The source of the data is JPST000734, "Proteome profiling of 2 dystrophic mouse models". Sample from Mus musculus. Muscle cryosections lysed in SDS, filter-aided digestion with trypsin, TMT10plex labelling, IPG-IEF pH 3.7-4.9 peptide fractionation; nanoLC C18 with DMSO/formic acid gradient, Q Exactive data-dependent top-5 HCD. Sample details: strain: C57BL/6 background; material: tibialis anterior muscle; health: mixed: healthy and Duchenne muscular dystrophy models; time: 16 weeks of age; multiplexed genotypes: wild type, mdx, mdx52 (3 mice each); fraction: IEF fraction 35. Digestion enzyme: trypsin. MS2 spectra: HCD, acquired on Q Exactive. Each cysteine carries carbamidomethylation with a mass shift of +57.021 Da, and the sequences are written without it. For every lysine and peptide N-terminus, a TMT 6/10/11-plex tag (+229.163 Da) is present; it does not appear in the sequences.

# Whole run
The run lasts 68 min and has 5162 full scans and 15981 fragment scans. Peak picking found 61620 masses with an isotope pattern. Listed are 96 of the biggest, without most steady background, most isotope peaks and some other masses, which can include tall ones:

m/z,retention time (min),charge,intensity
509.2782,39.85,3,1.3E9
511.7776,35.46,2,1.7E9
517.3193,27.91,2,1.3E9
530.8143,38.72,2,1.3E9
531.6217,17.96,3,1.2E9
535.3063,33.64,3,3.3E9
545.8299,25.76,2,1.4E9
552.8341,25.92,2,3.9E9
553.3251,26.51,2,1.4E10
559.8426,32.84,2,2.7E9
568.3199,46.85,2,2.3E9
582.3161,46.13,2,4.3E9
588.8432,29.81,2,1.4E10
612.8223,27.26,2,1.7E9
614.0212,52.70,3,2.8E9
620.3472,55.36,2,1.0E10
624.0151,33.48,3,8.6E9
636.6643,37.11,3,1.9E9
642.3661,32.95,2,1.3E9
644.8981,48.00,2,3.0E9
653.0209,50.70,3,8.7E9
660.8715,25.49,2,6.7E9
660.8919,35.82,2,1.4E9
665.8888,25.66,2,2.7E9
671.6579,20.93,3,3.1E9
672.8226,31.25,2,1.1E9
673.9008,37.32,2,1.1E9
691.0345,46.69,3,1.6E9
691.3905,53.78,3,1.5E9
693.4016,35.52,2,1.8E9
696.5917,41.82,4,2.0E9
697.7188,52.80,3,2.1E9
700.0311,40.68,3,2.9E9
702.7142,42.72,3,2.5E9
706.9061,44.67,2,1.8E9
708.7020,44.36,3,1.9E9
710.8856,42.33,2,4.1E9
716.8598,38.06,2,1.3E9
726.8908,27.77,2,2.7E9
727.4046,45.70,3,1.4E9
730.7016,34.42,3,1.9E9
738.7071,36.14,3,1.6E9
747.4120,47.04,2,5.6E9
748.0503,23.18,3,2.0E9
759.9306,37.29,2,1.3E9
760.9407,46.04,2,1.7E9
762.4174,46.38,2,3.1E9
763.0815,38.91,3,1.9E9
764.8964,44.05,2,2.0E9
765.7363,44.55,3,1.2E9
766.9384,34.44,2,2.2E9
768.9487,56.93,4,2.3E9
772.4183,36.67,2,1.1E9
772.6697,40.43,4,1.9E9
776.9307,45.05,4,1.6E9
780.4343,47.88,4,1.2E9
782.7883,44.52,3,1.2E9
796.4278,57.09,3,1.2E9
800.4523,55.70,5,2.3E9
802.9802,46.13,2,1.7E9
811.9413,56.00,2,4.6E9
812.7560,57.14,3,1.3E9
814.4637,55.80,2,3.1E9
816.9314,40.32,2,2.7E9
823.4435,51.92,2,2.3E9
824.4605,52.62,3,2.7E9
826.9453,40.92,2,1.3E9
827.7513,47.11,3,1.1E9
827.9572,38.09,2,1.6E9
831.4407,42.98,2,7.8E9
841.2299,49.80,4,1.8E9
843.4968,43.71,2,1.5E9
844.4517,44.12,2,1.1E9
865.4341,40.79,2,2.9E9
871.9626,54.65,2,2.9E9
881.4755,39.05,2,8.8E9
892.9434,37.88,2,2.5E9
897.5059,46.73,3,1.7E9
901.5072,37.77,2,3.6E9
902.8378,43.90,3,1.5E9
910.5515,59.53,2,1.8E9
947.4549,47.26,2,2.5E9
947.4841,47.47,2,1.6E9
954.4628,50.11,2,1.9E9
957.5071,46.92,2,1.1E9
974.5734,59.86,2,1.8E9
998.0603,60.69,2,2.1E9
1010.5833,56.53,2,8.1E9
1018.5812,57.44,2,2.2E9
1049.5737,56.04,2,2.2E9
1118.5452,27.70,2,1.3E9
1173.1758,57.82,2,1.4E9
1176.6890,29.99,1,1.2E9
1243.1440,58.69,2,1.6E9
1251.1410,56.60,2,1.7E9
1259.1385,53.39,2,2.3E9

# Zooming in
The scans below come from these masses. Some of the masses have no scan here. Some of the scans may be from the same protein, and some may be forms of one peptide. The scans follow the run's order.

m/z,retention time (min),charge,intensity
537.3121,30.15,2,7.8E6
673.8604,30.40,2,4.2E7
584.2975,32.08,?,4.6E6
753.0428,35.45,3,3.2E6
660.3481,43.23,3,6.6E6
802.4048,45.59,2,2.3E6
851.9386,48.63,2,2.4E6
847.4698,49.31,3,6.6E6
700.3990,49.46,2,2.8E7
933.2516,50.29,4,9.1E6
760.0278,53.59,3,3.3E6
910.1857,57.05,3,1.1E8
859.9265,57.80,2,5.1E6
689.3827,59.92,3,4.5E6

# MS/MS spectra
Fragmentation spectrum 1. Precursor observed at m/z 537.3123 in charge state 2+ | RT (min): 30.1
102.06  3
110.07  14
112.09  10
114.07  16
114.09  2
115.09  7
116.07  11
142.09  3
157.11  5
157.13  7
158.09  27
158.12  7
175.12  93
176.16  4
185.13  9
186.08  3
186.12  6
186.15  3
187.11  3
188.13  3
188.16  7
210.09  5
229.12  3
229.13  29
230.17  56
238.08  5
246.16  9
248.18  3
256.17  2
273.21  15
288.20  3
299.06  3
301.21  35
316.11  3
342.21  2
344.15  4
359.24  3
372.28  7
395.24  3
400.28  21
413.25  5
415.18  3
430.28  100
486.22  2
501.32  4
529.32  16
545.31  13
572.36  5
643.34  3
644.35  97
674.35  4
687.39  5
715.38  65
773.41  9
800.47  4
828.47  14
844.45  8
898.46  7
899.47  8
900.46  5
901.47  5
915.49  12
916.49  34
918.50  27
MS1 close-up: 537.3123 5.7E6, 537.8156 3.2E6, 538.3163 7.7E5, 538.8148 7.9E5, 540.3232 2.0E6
Peptide matches: {"AVEDAIAR": "very strong, 99%"}
Source protein: Zinc finger CCCH domain-containing protein 18 (Zc3h18, Q0P678)
Annotated peaks:
* 175.12 = y1
* 246.16 = y2
* 359.24 = y3
* 430.28 = y4
* 545.31 = y5
* 674.35 = y6
* 773.41 = y7
* 301.21 = b1
* 400.28 = b2
* 529.32 = b3
* 644.35 = b4
* 715.38 = b5
* 828.47 = b6
* 157.11 = y1-H2O
* 158.09 = y1-NH3
* 229.13 = y2-NH3
* 342.21 = y3-NH3
* 413.25 = y4-NH3
* 273.21 = a1
* 372.28 = a2
* 501.32 = a3
* 687.39 = a5
* 800.47 = a6
* 157.13 = internal AI-CO
* 185.13 = internal AI
* 229.12 = internal VE
* 256.17 = internal AIA
* 316.11 = internal EDA
* 344.15 = internal VED
* 415.18 = internal VEDA
* 102.06 = imm(E)
* 112.09 = imm(R-NH3)
* 230.17 = whole tag

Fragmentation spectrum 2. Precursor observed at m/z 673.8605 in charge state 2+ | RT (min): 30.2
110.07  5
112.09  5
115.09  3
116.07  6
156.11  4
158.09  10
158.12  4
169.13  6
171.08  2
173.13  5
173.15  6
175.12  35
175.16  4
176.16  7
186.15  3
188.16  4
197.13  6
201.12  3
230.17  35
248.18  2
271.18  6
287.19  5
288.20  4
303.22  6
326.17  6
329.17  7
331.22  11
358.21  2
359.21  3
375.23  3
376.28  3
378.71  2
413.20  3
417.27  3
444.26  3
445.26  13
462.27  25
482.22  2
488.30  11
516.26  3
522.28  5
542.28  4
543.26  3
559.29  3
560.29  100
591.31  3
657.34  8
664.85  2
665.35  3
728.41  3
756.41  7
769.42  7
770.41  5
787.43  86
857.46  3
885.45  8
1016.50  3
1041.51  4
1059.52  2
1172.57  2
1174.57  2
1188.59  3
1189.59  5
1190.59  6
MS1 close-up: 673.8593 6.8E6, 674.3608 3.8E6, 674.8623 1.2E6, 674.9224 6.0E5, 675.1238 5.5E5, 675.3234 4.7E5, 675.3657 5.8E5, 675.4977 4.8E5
Peptide matches: {"TNDPVESSLR": "very strong, 99%"}
Source protein: Ankyrin-3 (Ank3, G5E8K5)
Annotated peaks:
* 175.12 = y1
* 288.20 = y2
* 375.23 = y3
* 462.27 = y4
* 591.31 = y5
* 787.43 = y7
* 1016.50 = y9
* 331.22 = b1
* 445.26 = b2
* 560.29 = b3
* 657.34 = b4
* 756.41 = b5
* 885.45 = b6
* 1059.52 = b8
* 158.09 = y1-NH3
* 271.18 = y2-NH3
* 358.21 = y3-NH3
* 444.26 = y4-H2O
* 769.42 = y7-H2O
* 542.28 = b3-H2O
* 543.26 = b3-NH3
* 1041.51 = b8-H2O
* 303.22 = a1
* 417.27 = a2
* 728.41 = a5
* 857.46 = a6
* 664.85 = precursor-H2O(2+)
* 665.35 = precursor-NH3(2+)
* 169.13 = internal PV-CO
* 173.13 = internal SL-CO
* 197.13 = internal PV
* 201.12 = internal SL
* 326.17 = internal PVE
* 413.20 = internal PVES
* 112.09 = imm(R-NH3)
* 230.17 = whole tag

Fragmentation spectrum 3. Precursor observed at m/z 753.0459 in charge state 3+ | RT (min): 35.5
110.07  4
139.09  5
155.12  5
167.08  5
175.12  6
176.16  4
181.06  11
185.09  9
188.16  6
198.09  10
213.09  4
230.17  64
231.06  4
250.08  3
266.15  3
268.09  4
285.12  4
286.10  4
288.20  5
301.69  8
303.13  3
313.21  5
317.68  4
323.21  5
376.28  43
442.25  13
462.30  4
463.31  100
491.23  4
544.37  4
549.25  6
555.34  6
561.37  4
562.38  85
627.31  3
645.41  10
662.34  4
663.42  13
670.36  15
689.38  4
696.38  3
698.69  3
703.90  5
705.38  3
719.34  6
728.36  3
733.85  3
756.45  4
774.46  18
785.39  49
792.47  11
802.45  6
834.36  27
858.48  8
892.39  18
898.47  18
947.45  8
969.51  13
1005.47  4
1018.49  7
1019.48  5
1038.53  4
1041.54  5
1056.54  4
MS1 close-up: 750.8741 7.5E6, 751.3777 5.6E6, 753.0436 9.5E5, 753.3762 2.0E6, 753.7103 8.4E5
Peptide matches: no reliable match

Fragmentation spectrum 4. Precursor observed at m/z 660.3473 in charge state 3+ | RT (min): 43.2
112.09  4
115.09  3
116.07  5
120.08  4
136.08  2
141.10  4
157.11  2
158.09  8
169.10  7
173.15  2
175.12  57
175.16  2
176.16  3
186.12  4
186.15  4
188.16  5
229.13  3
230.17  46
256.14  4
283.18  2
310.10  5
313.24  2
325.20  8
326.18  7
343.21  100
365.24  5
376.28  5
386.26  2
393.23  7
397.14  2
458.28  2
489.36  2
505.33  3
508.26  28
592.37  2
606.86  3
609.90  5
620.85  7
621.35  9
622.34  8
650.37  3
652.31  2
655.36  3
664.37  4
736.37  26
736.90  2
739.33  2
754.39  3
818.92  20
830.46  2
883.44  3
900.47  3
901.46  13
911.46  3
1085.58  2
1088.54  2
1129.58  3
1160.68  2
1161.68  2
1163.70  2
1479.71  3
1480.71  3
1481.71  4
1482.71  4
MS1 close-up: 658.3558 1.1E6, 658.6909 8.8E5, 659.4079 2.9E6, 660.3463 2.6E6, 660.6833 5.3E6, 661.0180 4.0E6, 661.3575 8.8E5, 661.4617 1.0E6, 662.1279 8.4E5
Peptide matches: {"YDLDFKSPDD[Dehydrated]PAR": "weak, 45%", "YDLDFKSPD[Dehydrated]DPAR": "weak, 45%"}
The peaks do not settle the modification site.
Source protein: Beta-enolase (Eno3, P21550)
Annotated peaks (first sequence):
* 175.12 = y1
* 343.21 = y3
* 652.31 = y6
* 739.33 = y7
* 622.34 = y9(2+)
* 393.23 = b1
* 508.26 = b2
* 621.35 = b3
* 736.37 = b4
* 883.44 = b5
* 620.85 = b6(2+)
* 664.37 = b7(2+)
* 818.92 = b10(2+)
* 157.11 = y1-H2O
* 158.09 = y1-NH3
* 229.13 = y2-NH3
* 325.20 = y3-H2O
* 326.18 = y3-NH3
* 655.36 = b7-H2O(2+)
* 365.24 = a1
* 141.10 = internal PA-CO
* 169.10 = internal PA
* 310.10 = internal PDD[Dehydrated]
* 397.14 = internal SPDD[Dehydrated]
* 505.33 = internal FK
* 592.37 = internal FKS
* 112.09 = imm(R-NH3)
* 120.08 = imm(F)
* 136.08 = imm(Y)
* 230.17 = whole tag

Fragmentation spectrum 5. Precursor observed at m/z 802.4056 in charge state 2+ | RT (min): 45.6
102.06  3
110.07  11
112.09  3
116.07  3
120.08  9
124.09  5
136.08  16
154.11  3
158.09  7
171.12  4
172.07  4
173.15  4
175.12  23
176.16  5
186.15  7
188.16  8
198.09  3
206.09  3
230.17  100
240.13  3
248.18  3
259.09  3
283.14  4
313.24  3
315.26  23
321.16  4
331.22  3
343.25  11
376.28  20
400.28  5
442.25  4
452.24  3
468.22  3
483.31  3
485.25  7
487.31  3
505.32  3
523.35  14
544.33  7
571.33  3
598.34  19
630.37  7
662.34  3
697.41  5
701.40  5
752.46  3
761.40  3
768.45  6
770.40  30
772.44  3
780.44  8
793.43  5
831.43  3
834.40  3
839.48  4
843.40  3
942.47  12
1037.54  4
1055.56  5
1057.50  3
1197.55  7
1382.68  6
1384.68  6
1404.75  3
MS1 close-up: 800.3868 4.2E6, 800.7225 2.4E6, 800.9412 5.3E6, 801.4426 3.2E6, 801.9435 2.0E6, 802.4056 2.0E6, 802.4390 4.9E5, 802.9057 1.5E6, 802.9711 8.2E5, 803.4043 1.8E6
Peptide matches: {"IGM[Oxidation]DVAASEFYR": "very strong, 99%"}
Source protein: Beta-enolase (Eno3, P21550) (or a close relative)
Annotated peaks:
* 175.12 = y1
* 485.25 = y3
* 843.40 = y7
* 942.47 = y8
* 1057.50 = y9
* 343.25 = b1
* 400.28 = b2
* 662.34 = b4
* 761.40 = b5
* 158.09 = y1-NH3
* 321.16 = y2-NH3
* 468.22 = y3-NH3
* 1197.55 = y11-CH4SO
* 483.31 = b3-CH4SO
* 598.34 = b4-CH4SO
* 697.41 = b5-CH4SO
* 768.45 = b6-CH4SO
* 839.48 = b7-CH4SO
* 1055.56 = b9-CH4SO
* 315.26 = a1
* 770.40 = precursor-CH4SO(2+)
* 102.06 = imm(E)
* 112.09 = imm(R-NH3)
* 120.08 = imm(F)
* 136.08 = imm(Y)
* 230.17 = whole tag

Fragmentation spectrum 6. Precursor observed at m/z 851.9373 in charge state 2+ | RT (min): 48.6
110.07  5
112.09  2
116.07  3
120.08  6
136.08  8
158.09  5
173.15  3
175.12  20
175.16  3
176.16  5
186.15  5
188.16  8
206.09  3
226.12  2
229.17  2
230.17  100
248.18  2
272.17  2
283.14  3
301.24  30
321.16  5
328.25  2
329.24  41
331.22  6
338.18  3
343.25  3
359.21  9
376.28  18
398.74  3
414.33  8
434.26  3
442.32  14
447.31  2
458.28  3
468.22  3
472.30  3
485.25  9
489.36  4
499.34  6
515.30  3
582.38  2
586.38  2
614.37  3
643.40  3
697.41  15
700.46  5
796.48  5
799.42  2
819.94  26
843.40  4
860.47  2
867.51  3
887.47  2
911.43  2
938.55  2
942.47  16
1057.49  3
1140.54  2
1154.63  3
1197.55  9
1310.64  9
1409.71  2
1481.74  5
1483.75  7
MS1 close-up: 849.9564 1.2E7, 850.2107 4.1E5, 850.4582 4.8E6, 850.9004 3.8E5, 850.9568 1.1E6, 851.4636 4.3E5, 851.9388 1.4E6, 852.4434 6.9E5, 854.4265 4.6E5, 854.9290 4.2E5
Compared with scan 5, the neutral mass is about 99.06 Da heavier. Recurring here: scan 5's y1, y3, y7, y8 and y9. Shifted by that mass: scan 5's b1 to 442.32 (b2 here), b2 to 499.34 (b3 here), b5 to 860.47 (b6 here).
Peptide matches: {"VIGM[Oxidation]DVAASEFYR": "very strong, 99%"}
Source protein: Beta-enolase (Eno3, P21550) (or a close relative)
Annotated peaks:
* 175.12 = y1
* 338.18 = y2
* 485.25 = y3
* 843.40 = y7
* 942.47 = y8
* 1057.49 = y9
* 329.24 = b1
* 442.32 = b2
* 499.34 = b3
* 860.47 = b6
* 158.09 = y1-NH3
* 321.16 = y2-NH3
* 468.22 = y3-NH3
* 1140.54 = y10-CH4SO
* 1197.55 = y11-CH4SO
* 1310.64 = y12-CH4SO
* 582.38 = b4-CH4SO
* 697.41 = b5-CH4SO
* 796.48 = b6-CH4SO
* 867.51 = b7-CH4SO
* 938.55 = b8-CH4SO
* 1154.63 = b10-CH4SO
* 301.24 = a1
* 414.33 = a2
* 819.94 = precursor-CH4SO(2+)
* 112.09 = imm(R-NH3)
* 120.08 = imm(F)
* 136.08 = imm(Y)
* 230.17 = whole tag

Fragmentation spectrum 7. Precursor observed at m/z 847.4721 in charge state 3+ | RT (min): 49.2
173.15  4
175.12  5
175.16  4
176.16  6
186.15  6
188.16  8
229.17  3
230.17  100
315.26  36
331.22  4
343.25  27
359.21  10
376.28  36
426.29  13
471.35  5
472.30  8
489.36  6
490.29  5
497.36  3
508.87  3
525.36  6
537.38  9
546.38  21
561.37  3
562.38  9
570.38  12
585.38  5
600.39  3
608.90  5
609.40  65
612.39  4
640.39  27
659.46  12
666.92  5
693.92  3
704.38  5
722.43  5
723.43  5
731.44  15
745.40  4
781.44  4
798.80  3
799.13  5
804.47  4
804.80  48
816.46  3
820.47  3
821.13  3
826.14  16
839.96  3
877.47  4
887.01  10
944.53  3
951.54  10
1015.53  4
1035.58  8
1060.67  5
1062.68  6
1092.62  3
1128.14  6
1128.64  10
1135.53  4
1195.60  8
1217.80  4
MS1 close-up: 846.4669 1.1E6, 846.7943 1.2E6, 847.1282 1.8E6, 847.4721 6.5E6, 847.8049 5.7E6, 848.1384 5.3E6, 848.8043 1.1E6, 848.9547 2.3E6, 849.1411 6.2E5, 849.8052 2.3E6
Peptide matches: {"IM[Oxidation]VDM[Oxidation]LDEDGSGKLGLK": "very strong, 99%"}
Source protein: Calpain-2 catalytic subunit (Capn2, O08529)
Annotated peaks:
* 376.28 = y1
* 489.36 = y2
* 546.38 = y3
* 659.46 = y4
* 508.87 = y5(2+)
* 537.38 = y6(2+)
* 1217.80 = y8
* 609.40 = y8(2+)
* 666.92 = y9(2+)
* 731.44 = y10(2+)
* 343.25 = b1
* 490.29 = b2
* 704.38 = b4
* 471.35 = y2-H2O
* 600.39 = y8-H2O(2+)
* 722.43 = y10-H2O(2+)
* 426.29 = b2-CH4SO
* 525.36 = b3-CH4SO
* 640.39 = b4-CH4SO
* 1015.53 = b7-CH4SO
* 315.26 = a1
* 561.37 = a3
* 826.14 = precursor-CH4SO(3+)
* 230.17 = whole tag

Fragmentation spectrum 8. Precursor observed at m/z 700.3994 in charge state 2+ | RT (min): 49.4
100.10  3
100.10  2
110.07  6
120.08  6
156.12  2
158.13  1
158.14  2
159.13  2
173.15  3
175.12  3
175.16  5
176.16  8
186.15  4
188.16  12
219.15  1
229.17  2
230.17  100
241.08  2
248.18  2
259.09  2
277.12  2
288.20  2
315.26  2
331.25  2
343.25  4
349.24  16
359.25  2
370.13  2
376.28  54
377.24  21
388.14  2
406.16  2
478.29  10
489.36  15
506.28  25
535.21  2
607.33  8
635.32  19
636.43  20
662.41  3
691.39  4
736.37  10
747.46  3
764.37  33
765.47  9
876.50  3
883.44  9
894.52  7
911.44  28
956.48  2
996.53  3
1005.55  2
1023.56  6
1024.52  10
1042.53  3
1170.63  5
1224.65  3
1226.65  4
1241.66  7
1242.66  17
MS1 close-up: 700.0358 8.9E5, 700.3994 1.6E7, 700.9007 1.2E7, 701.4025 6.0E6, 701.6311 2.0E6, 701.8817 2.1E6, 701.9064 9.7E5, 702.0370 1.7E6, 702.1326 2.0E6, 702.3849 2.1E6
Peptide matches: {"FEEEFIK": "very strong, 99%"}
Source protein: Sorting nexin-9 (Snx9, Q91VH2)
Annotated peaks:
* 376.28 = y1
* 489.36 = y2
* 636.43 = y3
* 765.47 = y4
* 894.52 = y5
* 1023.56 = y6
* 377.24 = b1
* 506.28 = b2
* 635.32 = b3
* 764.37 = b4
* 911.44 = b5
* 1024.52 = b6
* 359.25 = y1-NH3
* 747.46 = y4-H2O
* 876.50 = y5-H2O
* 1005.55 = y6-H2O
* 349.24 = a1
* 478.29 = a2
* 607.33 = a3
* 736.37 = a4
* 883.44 = a5
* 996.53 = a6
* 691.39 = precursor-H2O(2+)
* 241.08 = internal EE-H2O
* 259.09 = internal EE
* 277.12 = internal EF
* 370.13 = internal EEE-H2O
* 388.14 = internal EEE
* 406.16 = internal EEF
* 535.21 = internal EEEF
* 120.08 = imm(F)
* 230.17 = whole tag

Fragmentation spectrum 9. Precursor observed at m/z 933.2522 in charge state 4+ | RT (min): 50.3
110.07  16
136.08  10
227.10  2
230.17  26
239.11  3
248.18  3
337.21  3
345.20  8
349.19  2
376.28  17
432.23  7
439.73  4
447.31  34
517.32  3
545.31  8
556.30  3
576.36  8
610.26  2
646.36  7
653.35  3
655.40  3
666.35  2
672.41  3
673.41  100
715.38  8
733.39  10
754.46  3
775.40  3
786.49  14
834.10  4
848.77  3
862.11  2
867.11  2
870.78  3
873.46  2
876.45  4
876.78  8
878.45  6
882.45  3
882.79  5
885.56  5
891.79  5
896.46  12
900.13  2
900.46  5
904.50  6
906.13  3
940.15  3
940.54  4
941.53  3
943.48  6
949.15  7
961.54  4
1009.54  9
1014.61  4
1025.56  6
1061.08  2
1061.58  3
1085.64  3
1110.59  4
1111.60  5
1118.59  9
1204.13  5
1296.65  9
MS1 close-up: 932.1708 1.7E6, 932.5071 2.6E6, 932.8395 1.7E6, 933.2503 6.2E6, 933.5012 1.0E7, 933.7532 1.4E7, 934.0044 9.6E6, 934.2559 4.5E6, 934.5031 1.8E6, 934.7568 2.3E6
Peptide matches: {"DSITSYLTGEPGKIEAN[Deamidated]GNHTAEVIPEAK": "strong, 90%"}
Source protein: Ankyrin-3 (Ank3, G5E8K5)
Annotated peaks:
* 376.28 = y1
* 447.31 = y2
* 576.36 = y3
* 673.41 = y4
* 337.21 = y4(2+)
* 786.49 = y5
* 885.56 = y6
* 1014.61 = y7
* 1085.64 = y8
* 345.20 = b1
* 432.23 = b2
* 545.31 = b3
* 646.36 = b4
* 733.39 = b5
* 896.46 = b6
* 1009.54 = b7
* 1110.59 = b8
* 1296.65 = b10
* 904.50 = b13(2+)
* 1025.56 = b15(2+)
* 1061.08 = b16(2+)
* 1118.59 = b17(2+)
* 1204.13 = b19(2+)
* 848.77 = b20(3+)
* 882.45 = b21(3+)
* 906.13 = b22(3+)
* 949.15 = b23(3+)
* 655.40 = y4-H2O
* 715.38 = b5-H2O
* 878.45 = b6-H2O
* 517.32 = a3
* 227.10 = internal EP
* 239.11 = internal HT
* 754.46 = internal PGKIE
* 110.07 = imm(H)
* 136.08 = imm(Y)
* 230.17 = whole tag
* 882.79 = b21(3+) M+1
* 1061.58 = b16(2+) M+1
* 1111.60 = b8 M+1

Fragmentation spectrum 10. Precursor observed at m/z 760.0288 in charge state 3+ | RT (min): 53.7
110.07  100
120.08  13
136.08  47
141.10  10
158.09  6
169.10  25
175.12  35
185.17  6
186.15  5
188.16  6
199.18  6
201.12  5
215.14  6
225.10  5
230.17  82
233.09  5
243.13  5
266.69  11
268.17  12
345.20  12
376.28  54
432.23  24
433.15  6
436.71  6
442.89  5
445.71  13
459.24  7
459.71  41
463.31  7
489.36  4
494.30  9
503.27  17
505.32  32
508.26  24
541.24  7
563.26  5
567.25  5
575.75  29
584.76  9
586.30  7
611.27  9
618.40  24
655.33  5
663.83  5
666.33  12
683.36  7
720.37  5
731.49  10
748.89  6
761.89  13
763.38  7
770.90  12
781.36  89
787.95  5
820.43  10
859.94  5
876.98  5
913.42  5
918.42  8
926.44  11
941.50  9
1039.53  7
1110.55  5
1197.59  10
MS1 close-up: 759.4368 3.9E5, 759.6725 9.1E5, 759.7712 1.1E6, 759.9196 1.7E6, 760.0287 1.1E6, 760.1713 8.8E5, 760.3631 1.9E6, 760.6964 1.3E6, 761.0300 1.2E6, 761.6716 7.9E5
Peptide matches: {"SDAYDHYSAIYSLLCDR": "very strong, 99%"}
Source protein: Serine/threonine-protein kinase SIK3 (Sik3, Q6P4S6)
Annotated peaks:
* 175.12 = y1
* 563.26 = y4
* 763.38 = y6
* 926.44 = y7
* 1039.53 = y8
* 1110.55 = y9
* 1197.59 = y10
* 432.23 = b2
* 503.27 = b3
* 666.33 = b4
* 781.36 = b5
* 918.42 = b6
* 459.71 = b6(2+)
* 541.24 = b7(2+)
* 584.76 = b8(2+)
* 158.09 = y1-NH3
* 433.15 = y3-NH3
* 575.75 = b8-H2O(2+)
* 611.27 = b9-H2O(2+)
* 201.12 = internal SL
* 110.07 = imm(H)
* 136.08 = imm(Y)
* 230.17 = whole tag

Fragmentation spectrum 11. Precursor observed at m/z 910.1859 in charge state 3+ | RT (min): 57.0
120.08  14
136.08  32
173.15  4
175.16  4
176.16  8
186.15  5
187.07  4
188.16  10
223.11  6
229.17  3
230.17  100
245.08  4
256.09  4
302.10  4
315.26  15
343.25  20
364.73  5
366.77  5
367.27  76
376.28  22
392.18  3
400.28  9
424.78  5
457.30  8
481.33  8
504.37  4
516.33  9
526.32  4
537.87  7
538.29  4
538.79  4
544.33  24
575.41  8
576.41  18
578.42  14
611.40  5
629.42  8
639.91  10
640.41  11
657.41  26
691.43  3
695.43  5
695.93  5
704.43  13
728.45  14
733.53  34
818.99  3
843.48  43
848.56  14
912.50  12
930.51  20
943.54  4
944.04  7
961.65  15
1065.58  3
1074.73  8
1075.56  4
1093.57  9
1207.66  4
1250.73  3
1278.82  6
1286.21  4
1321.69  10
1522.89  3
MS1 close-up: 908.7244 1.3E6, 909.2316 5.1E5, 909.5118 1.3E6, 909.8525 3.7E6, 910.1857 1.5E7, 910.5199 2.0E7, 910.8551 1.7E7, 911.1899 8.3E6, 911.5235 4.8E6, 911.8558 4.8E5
Peptide matches: {"LGGSLADSYLDEGFLLDKK": "very strong, 99%"}
Source protein: T-complex protein 1 subunit beta (Cct2, P80314)
Annotated peaks:
* 376.28 = y1
* 733.53 = y2
* 367.27 = y2(2+)
* 848.56 = y3
* 424.78 = y3(2+)
* 961.65 = y4
* 481.33 = y4(2+)
* 1074.73 = y5
* 537.87 = y5(2+)
* 611.40 = y6(2+)
* 1278.82 = y7
* 639.91 = y7(2+)
* 704.43 = y8(2+)
* 1522.89 = y9
* 943.54 = y12(2+)
* 343.25 = b1
* 400.28 = b2
* 457.30 = b3
* 544.33 = b4
* 657.41 = b5
* 728.45 = b6
* 843.48 = b7
* 930.51 = b8
* 1093.57 = b9
* 1321.69 = b11
* 695.43 = y8-H2O(2+)
* 526.32 = b4-H2O
* 912.50 = b8-H2O
* 1075.56 = b9-H2O
* 315.26 = a1
* 516.33 = a4
* 629.42 = a5
* 1065.58 = a9
* 187.07 = internal AD
* 245.08 = internal DE
* 302.10 = internal DEG
* 392.18 = internal YLD
* 120.08 = imm(F)
* 136.08 = imm(Y)
* 230.17 = whole tag
* 640.41 = y7(2+) M+1
* 695.93 = y8-H2O(2+) M+1
* 944.04 = y12(2+) M+1

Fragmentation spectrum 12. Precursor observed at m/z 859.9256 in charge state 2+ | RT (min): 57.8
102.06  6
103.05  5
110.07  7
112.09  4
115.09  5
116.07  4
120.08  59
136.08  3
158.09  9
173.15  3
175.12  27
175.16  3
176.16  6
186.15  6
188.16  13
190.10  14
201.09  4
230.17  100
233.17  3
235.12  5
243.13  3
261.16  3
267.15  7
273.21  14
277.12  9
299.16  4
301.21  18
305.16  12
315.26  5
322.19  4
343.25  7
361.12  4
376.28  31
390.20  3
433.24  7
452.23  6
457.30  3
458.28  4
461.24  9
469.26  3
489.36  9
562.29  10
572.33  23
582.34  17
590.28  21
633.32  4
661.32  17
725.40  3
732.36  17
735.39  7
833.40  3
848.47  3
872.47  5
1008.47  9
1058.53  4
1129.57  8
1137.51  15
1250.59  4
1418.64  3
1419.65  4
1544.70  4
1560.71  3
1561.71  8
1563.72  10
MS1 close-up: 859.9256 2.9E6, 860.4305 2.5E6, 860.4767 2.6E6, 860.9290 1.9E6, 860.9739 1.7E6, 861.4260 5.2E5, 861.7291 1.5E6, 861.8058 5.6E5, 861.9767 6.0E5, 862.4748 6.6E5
Peptide matches: {"ACEAAEFELFFR": "very strong, 99%"}
Source protein: Nicotinate phosphoribosyltransferase (Naprt, Q8CC86)
Annotated peaks:
* 175.12 = y1
* 322.19 = y2
* 469.26 = y3
* 582.34 = y4
* 1058.53 = y8
* 1129.57 = y9
* 1418.64 = y11
* 301.21 = b1
* 461.24 = b2
* 590.28 = b3
* 661.32 = b4
* 732.36 = b5
* 1008.47 = b7
* 1137.51 = b8
* 1250.59 = b9
* 158.09 = y1-NH3
* 305.16 = y2-NH3
* 452.23 = y3-NH3
* 273.21 = a1
* 433.24 = a2
* 562.29 = a3
* 633.32 = a4
* 201.09 = internal EA
* 233.17 = internal LF-CO
* 243.13 = internal EL
* 261.16 = internal LF
* 277.12 = internal EF
* 361.12 = internal CEA
* 390.20 = internal FEL
* 102.06 = imm(E)
* 112.09 = imm(R-NH3)
* 120.08 = imm(F)
* 230.17 = whole tag
* 1419.65 = y11 M+1

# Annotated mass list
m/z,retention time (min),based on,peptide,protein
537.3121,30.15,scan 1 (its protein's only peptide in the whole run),AVEDAIAR,Zc3h18 (rests on one peptide)
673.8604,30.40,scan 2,TNDPVESSLR,Ank3
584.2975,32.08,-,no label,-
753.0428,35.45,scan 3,no label,-
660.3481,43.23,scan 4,YDLDFKSPDD[Dehydrated]PAR (site uncertain),Eno3
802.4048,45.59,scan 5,IGM[Oxidation]DVAASEFYR,Eno3 (or a close relative)
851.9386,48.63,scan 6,VIGM[Oxidation]DVAASEFYR,Eno3 (or a close relative)
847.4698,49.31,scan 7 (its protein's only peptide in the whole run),IM[Oxidation]VDM[Oxidation]LDEDGSGKLGLK,Capn2 (rests on one peptide)
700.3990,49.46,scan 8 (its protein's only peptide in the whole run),FEEEFIK,Snx9 (rests on one peptide)
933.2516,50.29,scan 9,DSITSYLTGEPGKIEAN[Deamidated]GNHTAEVIPEAK,Ank3
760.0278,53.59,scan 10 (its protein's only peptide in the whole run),SDAYDHYSAIYSLLCDR,Sik3 (rests on one peptide)
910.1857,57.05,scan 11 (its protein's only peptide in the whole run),LGGSLADSYLDEGFLLDKK,Cct2 (rests on one peptide)
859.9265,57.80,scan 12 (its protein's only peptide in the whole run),ACEAAEFELFFR,Naprt (rests on one peptide)
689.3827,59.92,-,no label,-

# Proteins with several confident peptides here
- Scans 2 and 9: 2 peptides of Ankyrin-3 (Ank3, G5E8K5). These scans cover residues 1321-1330 and 1819-1847 of its 1961 residues.
- Scans 4, 5 and 6: 3 peptides of Beta-enolase (Eno3, P21550). These scans cover residues 241-253 and 257-269 of its 434 residues. 2 of the peptides could also come from a close relative.